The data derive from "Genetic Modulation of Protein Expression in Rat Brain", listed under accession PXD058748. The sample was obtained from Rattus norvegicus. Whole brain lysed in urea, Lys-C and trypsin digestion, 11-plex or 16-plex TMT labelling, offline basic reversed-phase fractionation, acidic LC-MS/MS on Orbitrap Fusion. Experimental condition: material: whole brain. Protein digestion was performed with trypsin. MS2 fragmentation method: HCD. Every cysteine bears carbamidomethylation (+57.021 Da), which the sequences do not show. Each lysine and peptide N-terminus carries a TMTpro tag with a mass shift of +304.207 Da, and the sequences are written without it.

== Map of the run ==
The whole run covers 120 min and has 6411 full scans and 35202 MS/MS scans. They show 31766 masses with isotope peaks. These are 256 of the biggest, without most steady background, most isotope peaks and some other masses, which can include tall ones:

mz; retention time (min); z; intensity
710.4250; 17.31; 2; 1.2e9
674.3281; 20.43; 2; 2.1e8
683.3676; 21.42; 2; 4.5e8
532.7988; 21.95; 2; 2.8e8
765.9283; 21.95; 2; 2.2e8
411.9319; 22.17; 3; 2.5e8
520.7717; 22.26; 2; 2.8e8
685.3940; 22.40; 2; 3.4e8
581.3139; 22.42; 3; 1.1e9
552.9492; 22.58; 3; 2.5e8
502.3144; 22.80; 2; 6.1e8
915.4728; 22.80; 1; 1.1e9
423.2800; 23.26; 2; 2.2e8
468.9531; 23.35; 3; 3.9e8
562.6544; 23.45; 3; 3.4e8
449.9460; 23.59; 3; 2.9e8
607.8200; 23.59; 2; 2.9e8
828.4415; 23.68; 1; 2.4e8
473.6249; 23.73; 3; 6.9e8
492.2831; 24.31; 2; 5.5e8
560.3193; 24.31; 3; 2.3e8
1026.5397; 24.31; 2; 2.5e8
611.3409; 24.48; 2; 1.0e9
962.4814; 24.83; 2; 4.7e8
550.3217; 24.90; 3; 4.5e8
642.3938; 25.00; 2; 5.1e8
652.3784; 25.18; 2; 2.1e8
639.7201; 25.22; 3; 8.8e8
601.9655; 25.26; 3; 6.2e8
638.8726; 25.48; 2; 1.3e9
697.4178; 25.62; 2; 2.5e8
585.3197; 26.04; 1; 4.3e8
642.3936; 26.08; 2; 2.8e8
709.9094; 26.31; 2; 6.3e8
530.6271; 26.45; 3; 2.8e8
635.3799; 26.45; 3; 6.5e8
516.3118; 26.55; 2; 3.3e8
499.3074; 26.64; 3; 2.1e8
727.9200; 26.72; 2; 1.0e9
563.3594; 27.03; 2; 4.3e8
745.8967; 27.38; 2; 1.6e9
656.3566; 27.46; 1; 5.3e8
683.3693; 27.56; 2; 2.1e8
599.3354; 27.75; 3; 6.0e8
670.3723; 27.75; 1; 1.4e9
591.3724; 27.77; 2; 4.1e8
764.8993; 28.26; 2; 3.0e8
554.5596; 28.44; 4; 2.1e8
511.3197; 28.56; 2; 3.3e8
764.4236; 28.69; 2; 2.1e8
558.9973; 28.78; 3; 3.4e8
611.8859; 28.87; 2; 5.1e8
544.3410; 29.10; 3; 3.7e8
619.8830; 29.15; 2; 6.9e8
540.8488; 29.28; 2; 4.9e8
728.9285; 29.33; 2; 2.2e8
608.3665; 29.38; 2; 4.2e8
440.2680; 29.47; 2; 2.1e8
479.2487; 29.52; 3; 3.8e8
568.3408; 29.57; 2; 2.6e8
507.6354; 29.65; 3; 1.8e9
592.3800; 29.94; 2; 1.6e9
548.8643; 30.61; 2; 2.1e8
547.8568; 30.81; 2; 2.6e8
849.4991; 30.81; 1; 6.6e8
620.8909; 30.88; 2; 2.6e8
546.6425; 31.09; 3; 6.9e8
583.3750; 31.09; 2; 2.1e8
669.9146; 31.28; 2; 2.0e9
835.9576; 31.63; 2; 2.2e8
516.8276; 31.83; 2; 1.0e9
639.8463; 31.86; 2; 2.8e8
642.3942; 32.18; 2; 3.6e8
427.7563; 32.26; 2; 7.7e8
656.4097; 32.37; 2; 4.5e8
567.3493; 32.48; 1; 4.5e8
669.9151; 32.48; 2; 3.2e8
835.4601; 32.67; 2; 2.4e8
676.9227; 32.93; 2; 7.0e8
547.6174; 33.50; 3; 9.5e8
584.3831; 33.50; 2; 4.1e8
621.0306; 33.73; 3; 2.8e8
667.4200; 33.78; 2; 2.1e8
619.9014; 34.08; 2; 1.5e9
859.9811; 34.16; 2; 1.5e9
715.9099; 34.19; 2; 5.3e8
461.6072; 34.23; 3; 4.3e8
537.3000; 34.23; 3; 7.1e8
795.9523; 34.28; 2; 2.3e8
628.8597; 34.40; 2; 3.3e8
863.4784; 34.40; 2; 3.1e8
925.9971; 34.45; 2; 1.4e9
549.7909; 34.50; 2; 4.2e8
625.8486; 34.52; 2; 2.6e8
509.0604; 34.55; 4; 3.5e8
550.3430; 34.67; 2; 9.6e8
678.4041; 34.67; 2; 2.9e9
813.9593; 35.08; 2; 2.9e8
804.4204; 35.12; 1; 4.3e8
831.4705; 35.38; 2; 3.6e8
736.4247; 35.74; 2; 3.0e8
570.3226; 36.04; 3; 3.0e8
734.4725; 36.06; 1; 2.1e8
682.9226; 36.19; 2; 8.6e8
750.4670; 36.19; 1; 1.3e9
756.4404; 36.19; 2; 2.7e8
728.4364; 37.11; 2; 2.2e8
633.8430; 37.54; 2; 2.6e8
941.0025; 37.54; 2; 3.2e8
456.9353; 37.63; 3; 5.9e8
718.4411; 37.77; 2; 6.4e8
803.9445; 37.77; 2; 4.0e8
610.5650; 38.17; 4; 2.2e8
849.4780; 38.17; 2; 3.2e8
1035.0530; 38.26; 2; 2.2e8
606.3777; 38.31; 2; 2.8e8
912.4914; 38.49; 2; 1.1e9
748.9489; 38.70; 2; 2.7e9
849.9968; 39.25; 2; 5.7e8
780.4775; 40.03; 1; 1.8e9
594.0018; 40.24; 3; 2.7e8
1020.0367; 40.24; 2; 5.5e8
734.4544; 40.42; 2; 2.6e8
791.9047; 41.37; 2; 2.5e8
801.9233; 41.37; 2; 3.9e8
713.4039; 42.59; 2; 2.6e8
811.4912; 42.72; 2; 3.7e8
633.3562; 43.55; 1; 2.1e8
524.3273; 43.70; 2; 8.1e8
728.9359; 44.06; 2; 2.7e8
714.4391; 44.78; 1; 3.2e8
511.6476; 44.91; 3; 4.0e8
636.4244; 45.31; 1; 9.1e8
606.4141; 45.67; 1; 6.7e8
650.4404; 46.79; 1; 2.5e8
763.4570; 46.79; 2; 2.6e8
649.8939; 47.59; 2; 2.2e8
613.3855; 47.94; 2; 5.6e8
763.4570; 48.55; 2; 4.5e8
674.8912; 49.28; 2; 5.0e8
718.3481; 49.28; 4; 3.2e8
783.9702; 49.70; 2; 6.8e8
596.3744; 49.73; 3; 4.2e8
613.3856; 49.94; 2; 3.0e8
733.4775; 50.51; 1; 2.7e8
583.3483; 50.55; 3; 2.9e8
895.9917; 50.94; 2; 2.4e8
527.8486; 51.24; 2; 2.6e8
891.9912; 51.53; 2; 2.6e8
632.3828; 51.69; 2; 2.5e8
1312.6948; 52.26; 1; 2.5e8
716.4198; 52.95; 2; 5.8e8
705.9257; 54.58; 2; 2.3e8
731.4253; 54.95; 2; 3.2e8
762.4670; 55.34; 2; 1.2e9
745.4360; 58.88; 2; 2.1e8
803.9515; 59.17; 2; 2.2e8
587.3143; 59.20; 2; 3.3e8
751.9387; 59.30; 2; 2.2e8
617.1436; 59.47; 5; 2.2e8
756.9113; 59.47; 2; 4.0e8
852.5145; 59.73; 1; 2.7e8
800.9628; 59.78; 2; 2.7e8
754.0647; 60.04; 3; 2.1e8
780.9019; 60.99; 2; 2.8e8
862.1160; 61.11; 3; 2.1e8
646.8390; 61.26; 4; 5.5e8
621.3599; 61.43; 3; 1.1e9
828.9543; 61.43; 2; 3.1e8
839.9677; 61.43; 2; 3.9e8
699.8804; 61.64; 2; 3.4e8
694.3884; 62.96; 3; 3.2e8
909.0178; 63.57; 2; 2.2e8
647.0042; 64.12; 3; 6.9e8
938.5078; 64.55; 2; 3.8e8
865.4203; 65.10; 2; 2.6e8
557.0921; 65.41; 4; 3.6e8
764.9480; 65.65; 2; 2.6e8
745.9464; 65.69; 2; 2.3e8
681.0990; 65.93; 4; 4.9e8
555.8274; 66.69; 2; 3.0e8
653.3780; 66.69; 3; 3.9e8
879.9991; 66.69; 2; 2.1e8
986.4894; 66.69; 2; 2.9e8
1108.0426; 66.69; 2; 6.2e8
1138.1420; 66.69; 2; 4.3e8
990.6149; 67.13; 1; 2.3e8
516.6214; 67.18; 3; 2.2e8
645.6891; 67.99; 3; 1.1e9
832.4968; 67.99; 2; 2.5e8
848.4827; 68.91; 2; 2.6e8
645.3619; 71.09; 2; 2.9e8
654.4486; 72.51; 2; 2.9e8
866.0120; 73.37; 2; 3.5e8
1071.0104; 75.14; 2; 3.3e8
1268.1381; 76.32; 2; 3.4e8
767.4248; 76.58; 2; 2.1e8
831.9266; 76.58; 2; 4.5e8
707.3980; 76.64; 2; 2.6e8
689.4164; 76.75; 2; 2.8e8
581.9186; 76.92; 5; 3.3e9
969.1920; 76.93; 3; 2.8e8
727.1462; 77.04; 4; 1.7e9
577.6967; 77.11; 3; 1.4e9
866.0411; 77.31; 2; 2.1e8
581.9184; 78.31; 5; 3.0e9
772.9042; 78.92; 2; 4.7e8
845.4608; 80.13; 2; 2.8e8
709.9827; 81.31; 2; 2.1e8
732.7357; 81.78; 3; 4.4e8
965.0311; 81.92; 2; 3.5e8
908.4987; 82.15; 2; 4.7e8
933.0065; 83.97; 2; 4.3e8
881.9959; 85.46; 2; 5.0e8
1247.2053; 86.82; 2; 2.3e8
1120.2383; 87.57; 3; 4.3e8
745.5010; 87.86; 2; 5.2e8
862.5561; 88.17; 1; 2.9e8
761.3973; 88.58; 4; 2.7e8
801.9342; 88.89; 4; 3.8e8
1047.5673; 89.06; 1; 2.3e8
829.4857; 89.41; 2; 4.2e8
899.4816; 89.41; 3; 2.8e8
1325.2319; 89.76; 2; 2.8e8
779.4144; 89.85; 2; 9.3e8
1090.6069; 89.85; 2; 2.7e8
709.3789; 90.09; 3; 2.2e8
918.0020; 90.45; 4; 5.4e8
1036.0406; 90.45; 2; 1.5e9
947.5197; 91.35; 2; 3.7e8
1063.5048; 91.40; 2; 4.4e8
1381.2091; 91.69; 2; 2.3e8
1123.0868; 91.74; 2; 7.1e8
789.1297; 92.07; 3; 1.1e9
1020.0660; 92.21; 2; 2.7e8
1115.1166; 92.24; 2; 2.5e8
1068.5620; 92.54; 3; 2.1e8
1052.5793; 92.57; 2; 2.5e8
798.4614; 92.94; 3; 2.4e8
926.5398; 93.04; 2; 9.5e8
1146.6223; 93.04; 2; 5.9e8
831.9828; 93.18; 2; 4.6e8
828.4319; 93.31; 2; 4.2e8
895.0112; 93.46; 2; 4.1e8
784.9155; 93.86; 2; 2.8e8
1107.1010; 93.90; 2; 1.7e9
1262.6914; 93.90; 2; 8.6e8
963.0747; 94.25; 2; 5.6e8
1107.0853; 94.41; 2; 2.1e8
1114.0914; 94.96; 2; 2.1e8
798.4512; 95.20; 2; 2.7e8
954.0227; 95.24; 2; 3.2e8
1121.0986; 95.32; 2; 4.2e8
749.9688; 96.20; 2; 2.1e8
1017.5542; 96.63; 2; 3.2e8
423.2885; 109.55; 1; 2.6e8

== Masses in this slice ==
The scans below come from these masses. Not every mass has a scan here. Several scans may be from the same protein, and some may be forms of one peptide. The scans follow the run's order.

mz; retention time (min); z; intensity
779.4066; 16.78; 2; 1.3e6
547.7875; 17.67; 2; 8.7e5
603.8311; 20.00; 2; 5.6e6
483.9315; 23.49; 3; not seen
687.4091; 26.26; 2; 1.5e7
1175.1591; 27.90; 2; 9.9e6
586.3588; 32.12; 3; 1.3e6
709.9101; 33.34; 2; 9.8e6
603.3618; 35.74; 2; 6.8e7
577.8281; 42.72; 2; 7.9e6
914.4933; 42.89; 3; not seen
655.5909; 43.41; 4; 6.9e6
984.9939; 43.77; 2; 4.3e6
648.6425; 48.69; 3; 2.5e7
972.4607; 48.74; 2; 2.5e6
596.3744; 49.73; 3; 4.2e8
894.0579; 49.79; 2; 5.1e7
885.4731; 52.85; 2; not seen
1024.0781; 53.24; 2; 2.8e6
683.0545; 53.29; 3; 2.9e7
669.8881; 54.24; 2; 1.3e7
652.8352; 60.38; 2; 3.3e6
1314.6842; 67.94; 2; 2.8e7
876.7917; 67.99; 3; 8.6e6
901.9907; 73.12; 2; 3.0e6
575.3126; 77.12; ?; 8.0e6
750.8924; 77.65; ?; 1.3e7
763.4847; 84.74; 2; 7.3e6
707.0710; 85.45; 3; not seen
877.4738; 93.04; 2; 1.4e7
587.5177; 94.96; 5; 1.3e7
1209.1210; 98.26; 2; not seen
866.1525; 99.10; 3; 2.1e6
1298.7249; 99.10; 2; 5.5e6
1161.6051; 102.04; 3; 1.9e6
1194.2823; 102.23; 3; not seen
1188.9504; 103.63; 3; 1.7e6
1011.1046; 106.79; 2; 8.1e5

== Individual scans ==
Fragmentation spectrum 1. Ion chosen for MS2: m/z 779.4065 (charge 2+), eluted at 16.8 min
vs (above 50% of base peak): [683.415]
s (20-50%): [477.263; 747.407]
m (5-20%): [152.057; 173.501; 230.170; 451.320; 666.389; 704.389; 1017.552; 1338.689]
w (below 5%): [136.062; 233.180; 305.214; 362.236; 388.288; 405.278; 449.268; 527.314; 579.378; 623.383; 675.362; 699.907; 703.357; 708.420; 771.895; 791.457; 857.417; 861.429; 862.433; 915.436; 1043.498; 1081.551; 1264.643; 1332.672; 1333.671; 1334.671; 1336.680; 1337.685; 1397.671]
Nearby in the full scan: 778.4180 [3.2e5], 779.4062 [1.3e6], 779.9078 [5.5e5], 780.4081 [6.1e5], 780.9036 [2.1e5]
Top candidate: GDPEM[+15.9949]EQK
Chance of being right: 99%
Runners-up: none
Peaks accounted for:
477.263 b2
747.407 precursor-CH4SO^2
1017.552 y6-CH4SO
451.320 y1
703.357 b4
305.214 whole tag
579.378 y2
708.420 y3
1081.551 y6
791.457 y4-CH4SO
362.236 b1
449.268 a2
915.436 b6-CH4SO
1043.498 b7-CH4SO
675.362 a4

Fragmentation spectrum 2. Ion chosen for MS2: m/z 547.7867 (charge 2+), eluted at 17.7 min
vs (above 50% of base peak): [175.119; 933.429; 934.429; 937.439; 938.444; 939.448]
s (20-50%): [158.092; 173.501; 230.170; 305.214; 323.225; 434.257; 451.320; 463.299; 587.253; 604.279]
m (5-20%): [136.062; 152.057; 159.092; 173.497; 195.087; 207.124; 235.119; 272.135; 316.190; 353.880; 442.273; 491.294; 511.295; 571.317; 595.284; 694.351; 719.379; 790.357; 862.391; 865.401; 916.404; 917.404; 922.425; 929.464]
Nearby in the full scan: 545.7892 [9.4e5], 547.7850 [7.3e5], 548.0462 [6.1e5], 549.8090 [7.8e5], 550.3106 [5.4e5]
Top candidate: WGGGGSGGR
Chance of being right: 90%
Runners-up: none
Peaks accounted for:
175.119 y1
604.279 y8
305.214 whole tag
158.092 y1-NH3
463.299 a1
587.253 y8-NH3
272.135 y3-NH3
491.294 b1
159.092 imm. W
719.379 b5

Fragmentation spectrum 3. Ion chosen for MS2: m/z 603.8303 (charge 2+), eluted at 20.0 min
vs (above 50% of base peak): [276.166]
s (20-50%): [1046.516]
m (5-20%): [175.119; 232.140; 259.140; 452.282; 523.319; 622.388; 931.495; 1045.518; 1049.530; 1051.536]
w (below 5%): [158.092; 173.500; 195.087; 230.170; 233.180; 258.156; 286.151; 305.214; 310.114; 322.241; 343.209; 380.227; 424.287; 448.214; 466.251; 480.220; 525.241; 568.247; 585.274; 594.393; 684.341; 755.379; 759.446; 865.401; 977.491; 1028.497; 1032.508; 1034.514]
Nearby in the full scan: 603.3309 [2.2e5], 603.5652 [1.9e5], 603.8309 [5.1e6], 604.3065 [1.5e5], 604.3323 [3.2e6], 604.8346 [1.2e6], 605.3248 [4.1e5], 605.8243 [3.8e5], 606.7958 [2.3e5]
Top candidate: FAVHGDTR
Chance of being right: 99%
Runners-up: none
Peaks accounted for:
276.166 y2
523.319 b2
622.388 b3
175.119 y1
452.282 b1
931.495 b6
259.140 y2-NH3
310.114 int HGD
568.247 y5-NH3
466.251 b6^2
424.287 a1
305.214 whole tag
594.393 a3
158.092 y1-NH3
755.379 y7
759.446 b4
585.274 y5
380.227 b4^2
195.087 int HG
258.156 y2-H2O
448.214 y4
684.341 y6

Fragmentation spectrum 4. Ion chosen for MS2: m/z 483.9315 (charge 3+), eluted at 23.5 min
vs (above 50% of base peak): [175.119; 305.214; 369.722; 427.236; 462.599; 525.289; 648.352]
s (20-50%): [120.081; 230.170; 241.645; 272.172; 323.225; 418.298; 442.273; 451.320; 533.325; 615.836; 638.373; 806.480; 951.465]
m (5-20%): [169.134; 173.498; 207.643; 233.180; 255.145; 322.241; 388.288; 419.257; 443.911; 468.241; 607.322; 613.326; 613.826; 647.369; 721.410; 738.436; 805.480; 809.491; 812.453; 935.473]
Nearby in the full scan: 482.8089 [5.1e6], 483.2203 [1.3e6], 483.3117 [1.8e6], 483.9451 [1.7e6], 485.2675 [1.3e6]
Top candidate: LDDM[+15.9949]INRPR
Chance of being right: 99%
Runners-up: none
Peaks accounted for:
175.119 y1
525.289 y4-NH3
462.599 precursor-CH4SO^3
305.214 whole tag
648.352 b3
272.172 y2
533.325 b2
418.298 b1
638.373 y5-NH3
255.145 y2-NH3
738.436 y6-CH4SO

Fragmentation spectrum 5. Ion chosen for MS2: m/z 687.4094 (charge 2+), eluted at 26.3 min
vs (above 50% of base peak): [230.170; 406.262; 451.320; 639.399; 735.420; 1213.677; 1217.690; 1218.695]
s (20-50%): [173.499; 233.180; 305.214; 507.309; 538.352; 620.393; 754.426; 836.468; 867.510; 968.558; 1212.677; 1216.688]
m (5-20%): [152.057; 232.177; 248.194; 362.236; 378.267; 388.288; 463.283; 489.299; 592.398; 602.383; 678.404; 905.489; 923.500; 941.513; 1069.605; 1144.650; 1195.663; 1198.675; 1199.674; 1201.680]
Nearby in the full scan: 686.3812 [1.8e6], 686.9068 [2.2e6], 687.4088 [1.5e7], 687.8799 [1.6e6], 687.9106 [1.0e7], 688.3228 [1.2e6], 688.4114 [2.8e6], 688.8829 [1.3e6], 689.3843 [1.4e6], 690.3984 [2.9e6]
Top candidate: TTLDTSK
Chance of being right: 99%
Runners-up: none
Peaks accounted for:
735.420 b4
639.399 y3
406.262 b1
451.320 y1
305.214 whole tag
538.352 y2
754.426 y4
507.309 b2
620.393 b3
968.558 y6
836.468 b5
867.510 y5
378.267 a1
923.500 b6
592.398 a3
678.404 precursor-H2O^2
489.299 b2-H2O
602.383 b3-H2O
905.489 b6-H2O

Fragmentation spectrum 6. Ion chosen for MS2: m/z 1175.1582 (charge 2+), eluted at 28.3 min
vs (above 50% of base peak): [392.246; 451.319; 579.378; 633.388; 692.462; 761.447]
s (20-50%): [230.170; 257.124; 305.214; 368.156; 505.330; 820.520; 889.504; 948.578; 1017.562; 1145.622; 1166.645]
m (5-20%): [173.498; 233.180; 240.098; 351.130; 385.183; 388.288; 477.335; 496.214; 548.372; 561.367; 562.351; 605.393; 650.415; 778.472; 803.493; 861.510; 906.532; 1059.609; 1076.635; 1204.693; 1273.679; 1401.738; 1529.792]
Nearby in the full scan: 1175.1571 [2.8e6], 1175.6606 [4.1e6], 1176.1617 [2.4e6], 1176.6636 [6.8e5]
Top candidate: SLQQQQQQQQQLQK
Chance of being right: 99%
Runners-up: none
Peaks accounted for:
451.319 y1
579.378 y2
392.246 b1
633.388 b3
692.462 y3
761.447 b4
889.504 b5
305.214 whole tag
505.330 b2
1017.562 b6
948.578 y5
257.124 int QQ
1166.645 precursor-NH3^2
820.520 y4
1145.622 b7
562.351 y2-NH3
1273.679 b8
385.183 int QQQ
605.393 a3
1401.738 b9
803.493 y4-NH3
1076.635 y6
477.335 a2
1204.693 y7
861.510 a5
1059.609 y6-NH3
561.367 y2-H2O
1529.792 b10

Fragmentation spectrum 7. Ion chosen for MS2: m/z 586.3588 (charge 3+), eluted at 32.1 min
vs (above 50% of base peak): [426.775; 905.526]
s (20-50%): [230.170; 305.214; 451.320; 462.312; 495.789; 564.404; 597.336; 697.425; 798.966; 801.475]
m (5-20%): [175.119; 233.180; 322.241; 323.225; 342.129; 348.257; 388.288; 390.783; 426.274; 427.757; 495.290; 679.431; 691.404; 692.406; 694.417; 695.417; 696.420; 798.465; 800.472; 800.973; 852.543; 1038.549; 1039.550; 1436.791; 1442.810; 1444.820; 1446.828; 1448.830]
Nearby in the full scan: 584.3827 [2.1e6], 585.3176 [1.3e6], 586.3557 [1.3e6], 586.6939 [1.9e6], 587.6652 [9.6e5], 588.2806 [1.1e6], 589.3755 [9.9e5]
Top candidate: KDPEDIK
Chance of being right: 99%
Runners-up: none
Peaks accounted for:
426.775 b2^2
905.526 y5
451.320 y1
564.404 y2
597.336 b5^2
305.214 whole tag
852.543 b2
679.431 y3
342.129 int DPE

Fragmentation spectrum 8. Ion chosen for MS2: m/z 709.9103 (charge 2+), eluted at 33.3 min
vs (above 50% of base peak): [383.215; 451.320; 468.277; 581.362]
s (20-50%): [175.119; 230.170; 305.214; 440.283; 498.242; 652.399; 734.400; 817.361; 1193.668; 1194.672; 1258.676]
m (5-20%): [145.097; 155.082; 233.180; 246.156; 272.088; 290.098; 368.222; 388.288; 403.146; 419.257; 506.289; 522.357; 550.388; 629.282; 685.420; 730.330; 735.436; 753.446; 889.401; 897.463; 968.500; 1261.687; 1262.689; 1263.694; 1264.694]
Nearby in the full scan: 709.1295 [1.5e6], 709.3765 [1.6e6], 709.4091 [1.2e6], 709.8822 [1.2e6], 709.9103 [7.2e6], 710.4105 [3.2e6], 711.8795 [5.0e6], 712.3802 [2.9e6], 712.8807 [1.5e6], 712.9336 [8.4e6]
Top candidate: NSLDYAK
Chance of being right: 99%
Runners-up: none
Peaks accounted for:
451.320 y1
734.400 b4
305.214 whole tag
685.420 y3
419.257 b1
522.357 y2
897.463 b5
506.289 b2
968.500 b6

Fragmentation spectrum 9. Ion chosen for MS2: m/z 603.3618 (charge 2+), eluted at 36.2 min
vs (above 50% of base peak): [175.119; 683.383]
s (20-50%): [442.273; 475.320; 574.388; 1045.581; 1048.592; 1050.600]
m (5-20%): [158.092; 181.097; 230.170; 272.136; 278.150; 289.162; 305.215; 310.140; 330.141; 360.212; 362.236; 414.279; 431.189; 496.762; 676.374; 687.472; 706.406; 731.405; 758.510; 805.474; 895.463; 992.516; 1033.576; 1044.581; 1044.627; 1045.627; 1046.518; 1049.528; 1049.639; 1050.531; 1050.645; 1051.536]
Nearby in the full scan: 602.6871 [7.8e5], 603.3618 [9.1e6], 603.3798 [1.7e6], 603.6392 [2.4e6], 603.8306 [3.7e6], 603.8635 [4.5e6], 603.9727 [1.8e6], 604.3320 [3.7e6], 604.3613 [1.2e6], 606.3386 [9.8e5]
Top candidate: GIVIATGDR
Chance of being right: 99%
Runners-up: none
Peaks accounted for:
175.119 y1
574.388 b3
475.320 b2
687.472 b4
158.092 y1-NH3
362.236 b1
305.215 whole tag
758.510 b5
272.136 y2-H2O
330.141 y3-NH3
731.405 y7
431.189 y4-NH3

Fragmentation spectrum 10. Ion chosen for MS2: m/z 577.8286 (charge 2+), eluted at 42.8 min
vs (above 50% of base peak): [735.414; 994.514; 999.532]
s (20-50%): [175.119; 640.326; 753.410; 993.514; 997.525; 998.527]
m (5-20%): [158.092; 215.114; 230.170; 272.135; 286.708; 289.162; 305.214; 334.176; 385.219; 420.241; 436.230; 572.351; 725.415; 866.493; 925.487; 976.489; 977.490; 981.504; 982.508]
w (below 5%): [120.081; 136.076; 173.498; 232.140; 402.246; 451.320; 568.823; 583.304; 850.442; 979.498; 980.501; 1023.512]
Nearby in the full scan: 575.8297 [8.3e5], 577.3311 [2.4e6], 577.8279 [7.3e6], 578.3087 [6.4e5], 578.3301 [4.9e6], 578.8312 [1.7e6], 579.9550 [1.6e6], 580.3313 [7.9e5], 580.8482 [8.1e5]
Top candidate: DYGLLGGR
Chance of being right: 99%
Runners-up: none
Peaks accounted for:
735.414 y7
175.119 y1
640.326 b3
753.410 b4
158.092 y1-NH3
420.241 b1
272.135 y3-NH3
334.176 int YGL
572.351 y6
725.415 a4
289.162 y3
385.219 y4-NH3
305.214 whole tag
866.493 b5
215.114 y2-NH3
402.246 y4
568.823 precursor-H2O^2
232.140 y2
583.304 b2
136.076 imm. Y

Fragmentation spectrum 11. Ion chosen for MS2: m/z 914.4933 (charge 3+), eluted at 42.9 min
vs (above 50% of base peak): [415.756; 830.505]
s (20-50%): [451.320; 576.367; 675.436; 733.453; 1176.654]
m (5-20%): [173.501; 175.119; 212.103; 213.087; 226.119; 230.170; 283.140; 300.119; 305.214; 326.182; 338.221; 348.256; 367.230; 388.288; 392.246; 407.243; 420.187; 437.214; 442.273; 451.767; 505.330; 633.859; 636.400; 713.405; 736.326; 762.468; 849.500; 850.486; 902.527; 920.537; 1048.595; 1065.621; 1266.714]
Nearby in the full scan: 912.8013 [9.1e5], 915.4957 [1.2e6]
Top candidate: SLAVSSAQQPDSPGGPQPPGQK
Chance of being right: 99%
Runners-up: none
Peaks accounted for:
830.505 y5
415.756 y5^2
576.367 b3
675.436 b4
733.453 y4
451.320 y1
1176.654 b9
1048.595 b8
636.400 y3
367.230 y4^2
437.214 int PGGPQ
305.214 whole tag
633.859 y10^2
762.468 b5
920.537 b7
849.500 b6
505.330 b2
392.246 b1
300.119 int PDS
226.119 int QP
1266.714 y10
283.140 int GPQ
902.527 b7-H2O
213.087 int PD
407.243 y5-NH3^2
212.103 int PGG

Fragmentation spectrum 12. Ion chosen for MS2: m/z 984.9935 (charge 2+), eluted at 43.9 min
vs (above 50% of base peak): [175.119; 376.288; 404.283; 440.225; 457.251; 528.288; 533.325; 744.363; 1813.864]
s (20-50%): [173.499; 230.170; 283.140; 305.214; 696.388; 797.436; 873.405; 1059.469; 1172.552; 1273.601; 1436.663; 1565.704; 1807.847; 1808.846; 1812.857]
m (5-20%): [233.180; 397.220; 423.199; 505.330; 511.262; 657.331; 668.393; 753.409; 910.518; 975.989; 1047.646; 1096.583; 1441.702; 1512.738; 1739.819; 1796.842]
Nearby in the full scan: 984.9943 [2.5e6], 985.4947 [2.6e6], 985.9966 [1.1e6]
Top candidate: VEYTLGEESEAPGQR
Chance of being right: 99%
Runners-up: none
Peaks accounted for:
528.288 y5
404.283 b1
457.251 y4
440.225 y4-NH3
533.325 b2
744.363 y7
376.288 a1
175.119 y1
305.214 whole tag
1059.469 y10
1565.704 y14
696.388 b3
797.436 b4
1273.601 y12
873.405 y8
1436.663 y13
1172.552 y11
283.140 int PGQ
910.518 b5
1096.583 b7
975.989 precursor-H2O^2
511.262 y5-NH3
668.393 a3
505.330 a2
1441.702 b10
1512.738 b11
657.331 y6

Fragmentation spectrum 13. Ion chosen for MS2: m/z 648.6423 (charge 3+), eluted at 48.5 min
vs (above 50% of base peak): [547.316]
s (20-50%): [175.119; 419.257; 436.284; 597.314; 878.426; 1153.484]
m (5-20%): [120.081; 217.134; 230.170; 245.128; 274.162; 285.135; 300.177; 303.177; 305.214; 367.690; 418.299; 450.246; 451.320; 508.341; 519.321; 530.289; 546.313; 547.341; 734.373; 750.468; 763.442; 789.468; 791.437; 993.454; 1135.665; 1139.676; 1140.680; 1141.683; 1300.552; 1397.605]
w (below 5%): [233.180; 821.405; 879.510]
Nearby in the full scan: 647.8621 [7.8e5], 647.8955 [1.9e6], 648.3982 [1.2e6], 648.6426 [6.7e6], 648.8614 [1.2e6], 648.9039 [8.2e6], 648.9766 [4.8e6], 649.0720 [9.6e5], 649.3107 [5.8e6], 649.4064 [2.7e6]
Top candidate: NQPFCDGSHFFQR
Chance of being right: 99%
Runners-up: none
Peaks accounted for:
547.316 b2
419.257 b1
597.314 y4
878.426 y7
1153.484 y9
175.119 y1
450.246 y3
217.134 int PF-CO
519.321 a2
993.454 y8
305.214 whole tag
734.373 y5
367.690 y5^2
1397.605 y11
303.177 y2
530.289 b2-NH3
791.437 b4
1300.552 y10
120.081 imm. F
285.135 int HF
245.128 int PF
763.442 a4
821.405 y6

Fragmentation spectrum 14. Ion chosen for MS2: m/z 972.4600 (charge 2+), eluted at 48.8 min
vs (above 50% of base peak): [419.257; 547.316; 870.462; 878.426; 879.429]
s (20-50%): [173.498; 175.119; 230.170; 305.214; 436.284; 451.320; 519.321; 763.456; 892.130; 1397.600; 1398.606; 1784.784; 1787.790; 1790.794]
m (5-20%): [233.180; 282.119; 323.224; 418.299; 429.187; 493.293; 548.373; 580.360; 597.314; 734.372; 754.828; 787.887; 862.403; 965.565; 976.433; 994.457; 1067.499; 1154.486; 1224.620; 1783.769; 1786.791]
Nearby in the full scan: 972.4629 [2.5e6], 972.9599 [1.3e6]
Same neutral mass as scan 13, in a different charge state and at about the same time. Shared peaks include scan 13's b1, b2, y1, y4, y5, y7 and y11.
Top candidate: NQPFCDGSHFFQR
Chance of being right: 99%
Runners-up: none
Peaks accounted for:
879.429 y7 13C
878.426 y7
419.257 b1
547.316 b2
305.214 whole tag
175.119 y1
519.321 a2
1397.600 y11
282.119 int GSH
429.187 int GSHF
976.433 y8-NH3
754.828 y12-NH3^2
597.314 y4
734.372 y5

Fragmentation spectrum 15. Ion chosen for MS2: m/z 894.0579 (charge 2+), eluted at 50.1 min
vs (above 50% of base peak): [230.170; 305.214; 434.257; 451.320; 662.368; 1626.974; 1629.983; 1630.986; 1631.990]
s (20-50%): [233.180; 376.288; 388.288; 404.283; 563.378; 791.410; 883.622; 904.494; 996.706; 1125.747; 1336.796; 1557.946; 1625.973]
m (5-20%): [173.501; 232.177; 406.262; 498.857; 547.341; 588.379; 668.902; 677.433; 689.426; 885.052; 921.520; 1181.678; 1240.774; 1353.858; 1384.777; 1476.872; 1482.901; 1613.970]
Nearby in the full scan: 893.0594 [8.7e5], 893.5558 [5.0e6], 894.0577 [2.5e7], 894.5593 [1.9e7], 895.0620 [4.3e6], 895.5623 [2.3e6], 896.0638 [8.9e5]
Top candidate: ELDELKK
Chance of being right: 90%
Runners-up: EIDELKK - 5%
The sequence fits with Ile and with Leu.
Peaks accounted for under the best match:
451.320 y1
434.257 b1
305.214 whole tag
662.368 b3
791.410 b4
883.622 y2
1125.747 y4
1336.796 b6
996.706 y3
904.494 b5
563.378 y4^2
1353.858 y6
547.341 b2
885.052 precursor-H2O^2
668.902 b6^2
1240.774 y5
406.262 a1
677.433 y6^2

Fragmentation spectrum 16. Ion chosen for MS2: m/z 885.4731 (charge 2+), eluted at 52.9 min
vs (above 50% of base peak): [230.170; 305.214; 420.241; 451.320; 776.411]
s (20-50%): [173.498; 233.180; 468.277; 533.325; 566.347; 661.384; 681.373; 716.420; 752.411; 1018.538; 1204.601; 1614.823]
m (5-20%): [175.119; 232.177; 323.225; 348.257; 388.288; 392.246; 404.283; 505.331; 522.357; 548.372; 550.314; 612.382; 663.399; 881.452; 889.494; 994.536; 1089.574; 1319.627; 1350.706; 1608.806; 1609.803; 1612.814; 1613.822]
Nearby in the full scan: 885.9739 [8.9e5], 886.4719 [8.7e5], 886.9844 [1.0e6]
Top candidate: DLQDLEADDK
Chance of being right: 99%
Runners-up: none
Peaks accounted for:
451.320 y1
420.241 b1
305.214 whole tag
776.411 b4
566.347 y2
752.411 y4
533.325 b2
1018.538 b6
661.384 b3
681.373 y3
1204.601 b8
994.536 y6
889.494 b5
1319.627 b9
881.452 y5
1089.574 b7
392.246 a1
1350.706 y9
505.331 a2

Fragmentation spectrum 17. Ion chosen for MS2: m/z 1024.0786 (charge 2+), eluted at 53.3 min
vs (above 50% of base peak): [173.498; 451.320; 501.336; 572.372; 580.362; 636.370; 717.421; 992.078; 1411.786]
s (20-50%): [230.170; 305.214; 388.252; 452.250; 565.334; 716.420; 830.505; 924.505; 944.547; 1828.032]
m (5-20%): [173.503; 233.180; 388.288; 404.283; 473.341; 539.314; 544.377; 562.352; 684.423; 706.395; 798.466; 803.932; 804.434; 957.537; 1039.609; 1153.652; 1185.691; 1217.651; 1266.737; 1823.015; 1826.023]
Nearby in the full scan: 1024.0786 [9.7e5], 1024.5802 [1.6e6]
Top candidate: M[+15.9949]LAPEGALNIHEK
Chance of being right: 99%
Runners-up: none
Peaks accounted for:
572.372 b3-CH4SO
717.421 y3
992.078 precursor-CH4SO^2
451.320 y1
580.362 y2
636.370 b3
1411.786 y10
501.336 b2-CH4SO
305.214 whole tag
452.250 b1
944.547 y5
830.505 y4
565.334 b2
1153.652 b9-CH4SO
1185.691 y8
1039.609 b8-CH4SO
1266.737 b10-CH4SO
798.466 b5-CH4SO
1217.651 b9
706.395 y10^2
562.352 y2-H2O

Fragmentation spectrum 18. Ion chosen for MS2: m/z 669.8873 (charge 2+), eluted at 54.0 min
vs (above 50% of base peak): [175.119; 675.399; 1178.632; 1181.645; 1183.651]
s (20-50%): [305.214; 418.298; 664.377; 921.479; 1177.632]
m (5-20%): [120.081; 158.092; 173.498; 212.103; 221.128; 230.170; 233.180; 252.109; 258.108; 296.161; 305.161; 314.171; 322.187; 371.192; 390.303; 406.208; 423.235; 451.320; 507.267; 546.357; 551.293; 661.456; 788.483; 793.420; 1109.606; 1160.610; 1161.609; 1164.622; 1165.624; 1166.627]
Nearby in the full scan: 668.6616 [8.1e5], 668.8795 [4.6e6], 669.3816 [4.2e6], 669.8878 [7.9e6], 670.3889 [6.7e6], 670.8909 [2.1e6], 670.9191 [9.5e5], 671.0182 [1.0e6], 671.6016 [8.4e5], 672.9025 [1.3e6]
Top candidate: IQEIQTFR
Chance of being right: 99%
Runners-up: none
Peaks accounted for:
675.399 b3
175.119 y1
664.377 y5
418.298 b1
305.214 whole tag
921.479 y7
788.483 b4
546.357 b2
390.303 a1
120.081 imm. F
305.161 y2-NH3
371.192 int QEI
158.092 y1-NH3
322.187 y2
551.293 y4
423.235 y3
406.208 y3-NH3
793.420 y6

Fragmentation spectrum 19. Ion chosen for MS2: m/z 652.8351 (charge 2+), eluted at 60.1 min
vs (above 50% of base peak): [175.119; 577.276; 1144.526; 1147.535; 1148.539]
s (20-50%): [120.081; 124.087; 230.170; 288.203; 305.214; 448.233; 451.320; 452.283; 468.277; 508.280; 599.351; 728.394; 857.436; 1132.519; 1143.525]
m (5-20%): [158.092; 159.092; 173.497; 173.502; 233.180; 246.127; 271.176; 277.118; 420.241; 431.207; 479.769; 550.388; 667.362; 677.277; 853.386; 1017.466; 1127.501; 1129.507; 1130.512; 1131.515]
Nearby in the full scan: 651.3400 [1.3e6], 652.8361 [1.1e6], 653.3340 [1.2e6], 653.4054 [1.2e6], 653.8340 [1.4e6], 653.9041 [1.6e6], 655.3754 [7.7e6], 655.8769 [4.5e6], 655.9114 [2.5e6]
Top candidate: FFEECIR
Chance of being right: 99%
Runners-up: none
Peaks accounted for:
175.119 y1
577.276 y4
448.233 y3
288.203 y2
728.394 b3
857.436 b4
305.214 whole tag
120.081 imm. F
452.283 b1
599.351 b2
853.386 y6
431.207 y3-NH3
1017.466 b5
271.176 y2-NH3
158.092 y1-NH3

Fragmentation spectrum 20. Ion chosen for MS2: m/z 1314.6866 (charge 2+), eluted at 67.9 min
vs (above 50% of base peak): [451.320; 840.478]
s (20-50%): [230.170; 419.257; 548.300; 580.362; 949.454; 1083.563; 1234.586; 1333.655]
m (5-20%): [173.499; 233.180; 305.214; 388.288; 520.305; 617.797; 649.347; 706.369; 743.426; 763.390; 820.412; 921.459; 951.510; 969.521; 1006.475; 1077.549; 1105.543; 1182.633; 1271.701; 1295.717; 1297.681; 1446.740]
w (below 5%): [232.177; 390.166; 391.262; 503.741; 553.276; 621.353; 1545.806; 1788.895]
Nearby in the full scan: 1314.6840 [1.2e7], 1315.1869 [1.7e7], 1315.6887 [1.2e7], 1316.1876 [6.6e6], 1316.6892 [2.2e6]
Top candidate: NETGGGEGVEVLVNEPYEK
Chance of being right: 99%
Runners-up: none
Peaks accounted for:
840.478 y4
451.320 y1
1234.586 b10
580.362 y2
548.300 b2
1083.563 y6
419.257 b1
949.454 b7
1333.655 b11
1105.543 b9
305.214 whole tag
649.347 b3
1006.475 b8
1446.740 b12
969.521 y5
1182.633 y7
706.369 b4
951.510 y5-H2O
763.390 b5
520.305 a2
820.412 b6
1077.549 a9
743.426 y3
1295.717 y8
921.459 a7
621.353 a3
390.166 int EPY
391.262 a1
1545.806 b13
1788.895 b15

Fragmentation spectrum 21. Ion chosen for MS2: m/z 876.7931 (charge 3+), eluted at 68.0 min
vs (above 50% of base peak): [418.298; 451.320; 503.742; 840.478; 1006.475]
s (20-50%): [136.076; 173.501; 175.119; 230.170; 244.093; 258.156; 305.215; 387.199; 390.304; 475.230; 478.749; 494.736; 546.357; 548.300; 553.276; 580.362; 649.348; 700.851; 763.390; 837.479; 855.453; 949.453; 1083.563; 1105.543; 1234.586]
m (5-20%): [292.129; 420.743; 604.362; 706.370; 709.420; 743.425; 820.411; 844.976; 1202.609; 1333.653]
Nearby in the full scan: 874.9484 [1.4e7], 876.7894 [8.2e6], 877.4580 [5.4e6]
The same neutral mass as scan 20, in a different charge state and at about the same time. The peaks in common include that scan's b9, b10, b11, y1, y2, y3, y4 and y6.
Top candidate: NETGGGEGVEVLVNEPYEK
Chance of being right: 99%
Runners-up: none
Peaks accounted for:
840.478 y4
1006.475 b8
451.320 y1
1234.586 b10
580.362 y2
949.453 b7
305.215 whole tag
136.076 imm. Y
244.093 int NE
649.348 b3
548.300 b2
1083.563 y6
763.390 b5
1105.543 b9
743.425 y3
1333.653 b11
420.743 y4^2
706.370 b4
820.411 b6

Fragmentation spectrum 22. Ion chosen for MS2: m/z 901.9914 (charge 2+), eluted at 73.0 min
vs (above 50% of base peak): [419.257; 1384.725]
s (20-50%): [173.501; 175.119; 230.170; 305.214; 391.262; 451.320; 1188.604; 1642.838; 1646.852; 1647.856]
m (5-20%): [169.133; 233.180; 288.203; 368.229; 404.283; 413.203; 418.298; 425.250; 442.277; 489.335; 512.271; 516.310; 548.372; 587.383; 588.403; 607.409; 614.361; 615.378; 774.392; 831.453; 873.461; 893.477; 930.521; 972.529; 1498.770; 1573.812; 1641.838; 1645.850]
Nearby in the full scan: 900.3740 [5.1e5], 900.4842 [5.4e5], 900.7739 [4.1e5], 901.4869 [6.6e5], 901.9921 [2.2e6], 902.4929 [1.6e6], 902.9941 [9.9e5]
Top candidate: NPVSEVVCATGPLR
Chance of being right: 99%
Runners-up: none
Peaks accounted for:
419.257 b1
1384.725 y13
305.214 whole tag
1188.604 y11
175.119 y1
391.262 a1
972.529 y9
893.477 precursor-NH3^2
615.378 b3
368.229 y3-NH3
930.521 b6
873.461 y8
831.453 b5
442.277 y4
425.250 y4-NH3
774.392 y7
512.271 int PVSEV
516.310 b2
413.203 int PVSE
288.203 y2
614.361 y6
587.383 a3

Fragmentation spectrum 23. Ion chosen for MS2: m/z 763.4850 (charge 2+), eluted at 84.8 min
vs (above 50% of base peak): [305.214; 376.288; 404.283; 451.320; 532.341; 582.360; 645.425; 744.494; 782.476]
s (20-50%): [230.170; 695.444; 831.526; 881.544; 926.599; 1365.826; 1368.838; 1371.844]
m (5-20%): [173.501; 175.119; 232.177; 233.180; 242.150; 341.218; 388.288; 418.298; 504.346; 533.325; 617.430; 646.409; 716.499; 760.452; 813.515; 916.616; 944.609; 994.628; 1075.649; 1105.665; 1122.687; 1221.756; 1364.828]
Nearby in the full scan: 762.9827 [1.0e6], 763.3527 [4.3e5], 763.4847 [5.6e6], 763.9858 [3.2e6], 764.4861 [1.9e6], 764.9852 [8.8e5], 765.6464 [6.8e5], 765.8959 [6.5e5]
Top candidate: VQLVSIMK
Chance of being right: 99%
Runners-up: none
Peaks accounted for:
404.283 b1
532.341 b2
645.425 b3
782.476 y4
451.320 y1
582.360 y2
744.494 b4
376.288 a1
305.214 whole tag
831.526 b5
881.544 y5
926.599 b6-H2O
695.444 y3
1122.687 y7
813.515 b5-H2O
617.430 a3
994.628 y6
944.609 b6
1075.649 b7
716.499 a4
242.150 int QL
341.218 int QLV
504.346 a2
1105.665 y7-NH3
916.616 a6

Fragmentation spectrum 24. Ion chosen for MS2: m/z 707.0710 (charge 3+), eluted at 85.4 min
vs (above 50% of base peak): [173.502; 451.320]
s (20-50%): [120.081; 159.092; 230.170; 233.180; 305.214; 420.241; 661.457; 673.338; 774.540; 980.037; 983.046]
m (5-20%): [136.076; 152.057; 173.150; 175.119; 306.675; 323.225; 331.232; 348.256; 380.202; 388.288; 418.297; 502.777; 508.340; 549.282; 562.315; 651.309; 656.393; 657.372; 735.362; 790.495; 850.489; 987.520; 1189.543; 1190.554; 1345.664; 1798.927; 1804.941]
Top candidate: DEWLRPEDLPIK
Chance of being right: 99%
Runners-up: none
Peaks accounted for:
451.320 y1
305.214 whole tag
673.338 b8^2
159.092 imm. W
661.457 y3
774.540 y4
420.241 b1
1345.664 b8
502.777 b5^2
850.489 y11^2
331.232 y3^2
735.362 b3
549.282 b2
987.520 b5-NH3

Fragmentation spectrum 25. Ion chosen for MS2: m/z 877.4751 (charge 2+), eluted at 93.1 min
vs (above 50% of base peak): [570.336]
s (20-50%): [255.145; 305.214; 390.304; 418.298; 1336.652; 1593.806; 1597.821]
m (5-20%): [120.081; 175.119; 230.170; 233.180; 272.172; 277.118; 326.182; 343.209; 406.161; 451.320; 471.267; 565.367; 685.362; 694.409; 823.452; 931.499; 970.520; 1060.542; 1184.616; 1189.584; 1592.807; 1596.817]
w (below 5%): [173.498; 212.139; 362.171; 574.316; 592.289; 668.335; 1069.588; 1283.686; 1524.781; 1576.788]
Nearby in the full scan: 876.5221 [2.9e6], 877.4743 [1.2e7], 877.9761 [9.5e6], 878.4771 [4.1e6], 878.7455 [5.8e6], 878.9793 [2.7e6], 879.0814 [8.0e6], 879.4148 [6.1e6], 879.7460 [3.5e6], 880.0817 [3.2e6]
Top candidate: IFEEFVDVQAPR
Chance of being right: 99%
Runners-up: none
Peaks accounted for:
570.336 y5
418.298 b1
255.145 y2-NH3
390.304 a1
305.214 whole tag
1336.652 y11
823.452 b4
272.172 y2
1184.616 b7
931.499 y8
1060.542 y9
326.182 y3-NH3
970.520 b5
120.081 imm. F
343.209 y3
565.367 b2
694.409 b3
175.119 y1
406.161 int FEE
471.267 y4
685.362 y6
1189.584 y10
277.118 int FE
362.171 int FVD
668.335 y6-NH3
1283.686 b8
1069.588 b6

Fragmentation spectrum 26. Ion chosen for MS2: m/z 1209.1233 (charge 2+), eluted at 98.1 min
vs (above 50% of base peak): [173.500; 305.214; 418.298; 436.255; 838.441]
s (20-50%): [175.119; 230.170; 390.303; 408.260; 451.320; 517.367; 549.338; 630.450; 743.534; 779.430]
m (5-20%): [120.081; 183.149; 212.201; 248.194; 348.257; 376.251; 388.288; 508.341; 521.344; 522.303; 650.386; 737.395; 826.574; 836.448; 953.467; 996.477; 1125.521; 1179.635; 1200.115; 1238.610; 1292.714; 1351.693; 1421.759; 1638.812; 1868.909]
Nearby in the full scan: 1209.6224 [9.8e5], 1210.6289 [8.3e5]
Top candidate: MITEGCEILLDTSQTFVR
Chance of being right: 99%
Runners-up: none
Peaks accounted for:
436.255 b1
838.441 y7
305.214 whole tag
549.338 b2
175.119 y1
408.260 a1
779.430 b4
1125.521 b7
650.386 b3
1868.909 y16
1351.693 b9
1638.812 y14
521.344 a2
1179.635 y10
522.303 y4
953.467 y8
1200.115 precursor-H2O^2
1238.610 b8
836.448 b5
996.477 b6
1292.714 y11
737.395 y6
120.081 imm. F
1421.759 y12

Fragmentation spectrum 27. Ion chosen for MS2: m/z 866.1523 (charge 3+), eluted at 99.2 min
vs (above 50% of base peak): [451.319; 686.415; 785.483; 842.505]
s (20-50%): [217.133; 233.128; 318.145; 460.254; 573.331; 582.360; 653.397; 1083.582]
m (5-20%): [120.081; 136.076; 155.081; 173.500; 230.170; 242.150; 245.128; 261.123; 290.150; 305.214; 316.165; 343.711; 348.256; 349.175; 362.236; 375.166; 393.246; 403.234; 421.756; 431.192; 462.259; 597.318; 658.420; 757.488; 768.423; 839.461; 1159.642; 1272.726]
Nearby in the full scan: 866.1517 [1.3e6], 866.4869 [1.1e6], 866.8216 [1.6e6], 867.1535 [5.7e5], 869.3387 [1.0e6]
Top candidate: GPNIVGPYGILQPFADAMK
Chance of being right: 99%
Runners-up: none
Peaks accounted for:
785.483 b5
842.505 b6
686.415 b4
451.319 y1
1083.582 y7
318.145 int GPY
653.397 y3
582.360 y2
573.331 b3
233.128 int PY-CO
217.133 int PF-CO
1159.642 b9
658.420 a4
839.461 y5
375.166 int GPYG
768.423 y4
245.128 int PF
362.236 b1
431.192 int PFAD
305.214 whole tag
120.081 imm. F
155.081 int GP
316.165 int PFA
242.150 int LQ
261.123 int PY
1272.726 b10
757.488 a5
597.318 y8-H2O^2
136.076 imm. Y

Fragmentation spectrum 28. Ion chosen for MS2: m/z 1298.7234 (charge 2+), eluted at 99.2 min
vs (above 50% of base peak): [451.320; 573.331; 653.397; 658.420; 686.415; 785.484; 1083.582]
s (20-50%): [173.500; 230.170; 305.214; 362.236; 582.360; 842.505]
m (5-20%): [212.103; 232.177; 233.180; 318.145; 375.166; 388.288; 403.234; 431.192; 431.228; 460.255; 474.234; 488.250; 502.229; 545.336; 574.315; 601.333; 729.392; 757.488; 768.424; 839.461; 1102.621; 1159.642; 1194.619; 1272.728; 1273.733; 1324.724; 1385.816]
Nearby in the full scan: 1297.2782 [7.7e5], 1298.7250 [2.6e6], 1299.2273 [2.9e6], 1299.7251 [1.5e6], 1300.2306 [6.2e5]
Same neutral mass as scan 27, in a different charge state and at about the same time. Shared peaks include that scan's b9, b10, y1, y2, y3, y4, y5 and y7.
Top candidate: GPNIVGPYGILQPFADAMK
Chance of being right: 99%
Runners-up: none
Peaks accounted for:
686.415 b4
785.484 b5
451.320 y1
573.331 b3
658.420 a4
1083.582 y7
653.397 y3
362.236 b1
842.505 b6
582.360 y2
305.214 whole tag
768.424 y4
839.461 y5
757.488 a5
1159.642 b9
545.336 a3
318.145 int GPY
1194.619 y8-NH3
1273.733 b10 13C
1272.728 b10
431.192 int PFAD
1324.724 y9
1102.621 b8
1385.816 b11
212.103 int PN
375.166 int GPYG
502.229 int PFADA
431.228 int PYGI

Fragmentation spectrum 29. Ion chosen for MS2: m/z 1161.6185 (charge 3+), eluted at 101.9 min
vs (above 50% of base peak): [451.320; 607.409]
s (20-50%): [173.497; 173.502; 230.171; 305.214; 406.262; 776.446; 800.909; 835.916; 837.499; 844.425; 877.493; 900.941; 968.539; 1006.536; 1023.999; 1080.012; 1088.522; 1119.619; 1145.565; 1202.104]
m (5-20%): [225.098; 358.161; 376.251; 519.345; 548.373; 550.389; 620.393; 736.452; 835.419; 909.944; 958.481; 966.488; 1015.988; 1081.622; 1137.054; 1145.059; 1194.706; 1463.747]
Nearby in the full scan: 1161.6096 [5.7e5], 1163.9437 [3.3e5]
Top candidate: TLTQEEITENHSMLDELLLMTEGVK
Chance of being right: 90%
Runners-up: none
Peaks accounted for:
451.320 y1
607.409 y3
837.499 y5
1088.522 b16^2
1006.536 b6
1145.565 b17^2 13C
844.425 b12^2
800.909 b11^2
1023.999 b15^2
305.214 whole tag
968.539 y6
406.262 b1
1119.619 b7
877.493 b5
1080.012 b16-NH3^2
900.941 b13-H2O^2
835.916 b12-NH3^2
519.345 b2
736.452 y4
620.393 b3
966.488 b14^2
550.389 y2
1081.622 y7
909.944 b13^2
358.161 int LDE
1145.059 b17^2
1463.747 b10
835.419 b12-H2O^2
1194.706 y8
225.098 int HS

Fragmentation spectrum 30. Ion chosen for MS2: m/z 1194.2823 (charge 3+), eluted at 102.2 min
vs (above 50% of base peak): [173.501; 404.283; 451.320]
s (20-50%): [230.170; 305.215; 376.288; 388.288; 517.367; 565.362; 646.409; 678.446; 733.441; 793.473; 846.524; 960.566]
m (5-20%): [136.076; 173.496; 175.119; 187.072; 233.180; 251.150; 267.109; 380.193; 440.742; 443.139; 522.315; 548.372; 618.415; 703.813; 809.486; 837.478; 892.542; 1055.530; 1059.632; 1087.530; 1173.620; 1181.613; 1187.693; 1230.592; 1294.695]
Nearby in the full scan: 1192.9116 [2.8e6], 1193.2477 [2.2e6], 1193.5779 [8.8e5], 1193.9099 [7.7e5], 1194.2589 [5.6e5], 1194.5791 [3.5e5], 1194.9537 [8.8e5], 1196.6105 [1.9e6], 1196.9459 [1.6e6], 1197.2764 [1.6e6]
Top candidate: VLESINVQM[+15.9949]DEDTLHEILCEVDLNK
Chance of being right: 99%
Runners-up: none
Peaks accounted for:
404.283 b1
451.320 y1
733.441 b4
678.446 y3
565.362 y2
305.215 whole tag
517.367 b2
646.409 b3
960.566 b6
793.473 y4
376.288 a1
846.524 b5
618.415 a3
1181.613 y7
1294.695 y8
1059.632 b7
251.150 int LH
267.109 int HE
380.193 int LHE
1187.693 b8
892.542 y5
1087.530 b16^2

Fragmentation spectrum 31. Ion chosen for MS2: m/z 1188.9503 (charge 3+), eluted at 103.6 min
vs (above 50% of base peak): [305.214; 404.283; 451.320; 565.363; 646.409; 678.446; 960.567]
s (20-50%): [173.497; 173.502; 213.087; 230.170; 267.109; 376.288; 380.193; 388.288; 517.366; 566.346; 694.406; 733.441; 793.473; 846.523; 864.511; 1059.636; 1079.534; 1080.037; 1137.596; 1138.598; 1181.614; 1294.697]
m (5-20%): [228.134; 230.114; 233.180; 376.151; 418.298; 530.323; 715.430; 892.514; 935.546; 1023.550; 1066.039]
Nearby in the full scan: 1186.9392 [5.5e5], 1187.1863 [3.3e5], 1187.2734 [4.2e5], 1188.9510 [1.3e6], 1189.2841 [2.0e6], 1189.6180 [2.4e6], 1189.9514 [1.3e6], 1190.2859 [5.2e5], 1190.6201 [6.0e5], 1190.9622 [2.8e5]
Relative to scan 30, this peptide measures about 16.00 Da lighter. Shared peaks include scan 30's b6, b7, y1, y2, y3, y4, y7 and y8. Moved by the same mass, divided by the ion's charge: scan 30's b16^2 to 1079.534.
Top candidate: VLESINVQMDEDTLHEILCEVDLNK
Chance of being right: 99%
Runners-up: none
Peaks accounted for:
451.320 y1
404.283 b1
305.214 whole tag
678.446 y3
646.409 b3
960.567 b6
565.363 y2
733.441 b4
1080.037 b16^2 13C
1059.636 b7
846.523 b5
517.366 b2
793.473 y4
380.193 int LHE
376.288 a1
1294.697 y8
267.109 int HE
1079.534 b16^2
1181.614 y7
715.430 b4-H2O
228.134 int IN

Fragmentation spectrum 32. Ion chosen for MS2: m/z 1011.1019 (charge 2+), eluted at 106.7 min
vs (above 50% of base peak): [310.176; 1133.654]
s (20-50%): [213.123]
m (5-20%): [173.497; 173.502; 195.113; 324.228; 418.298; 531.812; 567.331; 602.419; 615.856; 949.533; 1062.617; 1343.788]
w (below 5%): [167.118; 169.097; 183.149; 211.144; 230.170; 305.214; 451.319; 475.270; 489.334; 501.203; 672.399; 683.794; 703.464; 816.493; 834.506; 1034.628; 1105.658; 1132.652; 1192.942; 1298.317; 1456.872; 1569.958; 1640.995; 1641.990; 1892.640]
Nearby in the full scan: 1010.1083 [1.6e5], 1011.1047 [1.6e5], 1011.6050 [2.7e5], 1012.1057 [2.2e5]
Top candidate: IALTMDLAPLLLAAPPP
Chance of being right: 99%
Runners-up: none
Peaks accounted for:
310.176 y3
1133.654 b8
213.123 y2
1062.617 b7
949.533 b6
418.298 b1
195.113 y2-H2O
602.419 b3
1343.788 b10
324.228 int PLL
703.464 b4
183.149 int PL-CO
489.334 b2
1456.872 b11
211.144 int PL
1105.658 a8
1569.958 b12
834.506 b5
1641.990 b13 13C
1034.628 a7
169.097 int AP
1640.995 b13
816.493 b5-H2O
305.214 whole tag

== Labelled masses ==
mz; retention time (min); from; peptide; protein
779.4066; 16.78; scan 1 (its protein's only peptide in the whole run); GDPEM[+15.9949]EQK; Pfas (rests on one peptide)
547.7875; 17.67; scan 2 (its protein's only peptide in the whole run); WGGGGSGGR; Pnma8b (rests on one peptide)
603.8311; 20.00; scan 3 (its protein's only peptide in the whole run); FAVHGDTR; Tppp (rests on one peptide)
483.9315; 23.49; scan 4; LDDM[+15.9949]INRPR; Usp9x
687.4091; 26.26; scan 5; TTLDTSK; Rasgrf1
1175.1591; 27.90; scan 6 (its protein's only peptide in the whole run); SLQQQQQQQQQLQK; Mink1 (rests on one peptide)
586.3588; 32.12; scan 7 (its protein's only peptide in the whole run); KDPEDIK; Snx15 (rests on one peptide)
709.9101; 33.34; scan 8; NSLDYAK; Rasgrf1
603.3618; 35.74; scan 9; GIVIATGDR; Atp1a2
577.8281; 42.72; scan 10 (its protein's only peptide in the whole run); DYGLLGGR; Hapln2 (rests on one peptide)
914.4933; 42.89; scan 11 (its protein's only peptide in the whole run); SLAVSSAQQPDSPGGPQPPGQK; Habp4 (rests on one peptide)
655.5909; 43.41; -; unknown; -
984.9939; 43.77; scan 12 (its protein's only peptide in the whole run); VEYTLGEESEAPGQR; Eif4g1 (rests on one peptide)
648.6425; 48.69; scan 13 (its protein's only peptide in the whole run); NQPFCDGSHFFQR; RCG33529, isoform CRA_c (A6HIL3) (rests on one peptide)
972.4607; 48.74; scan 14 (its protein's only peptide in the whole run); NQPFCDGSHFFQR; RCG33529, isoform CRA_c (A6HIL3) (rests on one peptide)
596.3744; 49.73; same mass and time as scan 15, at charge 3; ELDELKK; Atp1a2
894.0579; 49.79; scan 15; ELDELKK; Atp1a2
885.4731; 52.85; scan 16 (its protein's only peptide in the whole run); DLQDLEADDK; Usp53 (rests on one peptide)
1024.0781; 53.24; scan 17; M[+15.9949]LAPEGALNIHEK; Pitpna
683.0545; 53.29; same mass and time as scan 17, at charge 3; M[+15.9949]LAPEGALNIHEK; Pitpna
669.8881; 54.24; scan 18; IQEIQTFR; Cap2
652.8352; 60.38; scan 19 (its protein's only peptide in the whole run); FFEECIR; Plekhd1 (rests on one peptide)
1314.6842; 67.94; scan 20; NETGGGEGVEVLVNEPYEK; Pitpna
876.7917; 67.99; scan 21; NETGGGEGVEVLVNEPYEK; Pitpna
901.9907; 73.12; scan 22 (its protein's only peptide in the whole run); NPVSEVVCATGPLR; Slc20a1 (rests on one peptide)
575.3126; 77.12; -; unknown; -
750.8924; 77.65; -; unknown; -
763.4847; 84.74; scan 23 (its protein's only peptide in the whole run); VQLVSIMK; Ncdn (rests on one peptide)
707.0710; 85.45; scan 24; DEWLRPEDLPIK; Sars1
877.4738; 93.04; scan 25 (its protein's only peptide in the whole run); IFEEFVDVQAPR; Rgs8 (rests on one peptide)
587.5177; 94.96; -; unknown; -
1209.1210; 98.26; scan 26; MITEGCEILLDTSQTFVR; Rasgrf1
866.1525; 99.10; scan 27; GPNIVGPYGILQPFADAMK; Mt-nd1
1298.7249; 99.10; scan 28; GPNIVGPYGILQPFADAMK; Mt-nd1
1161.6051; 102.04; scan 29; TLTQEEITENHSMLDELLLMTEGVK; Rasgrf1
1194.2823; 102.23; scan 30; VLESINVQM[+15.9949]DEDTLHEILCEVDLNK; Gpd2
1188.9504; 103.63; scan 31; VLESINVQMDEDTLHEILCEVDLNK; Gpd2
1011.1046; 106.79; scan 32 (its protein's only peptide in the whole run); IALTMDLAPLLLAAPPP; UPF0598 protein C8orf82 homolog (Q642A4) (rests on one peptide)

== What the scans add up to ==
- Scans 5, 8, 26 and 29: 4 peptides of Ras-specific guanine nucleotide-releasing factor 1 (Rasgrf1, P28818). These scans cover residues 407-413, 442-459, 776-782 and 977-1001 of its 1244 residues.
- Scans 9 and 15: 2 peptides of Sodium/potassium-transporting ATPase subunit alpha-2 (Atp1a2, P06686). These scans cover residues 29-35 and 254-262 of its 1020 residues.
- Scans 17, 20 and 21: 2 peptides of Phosphatidylinositol transfer protein alpha isoform (Pitpna, P16446). These scans cover residues 32-50 and 75-87 of its 271 residues.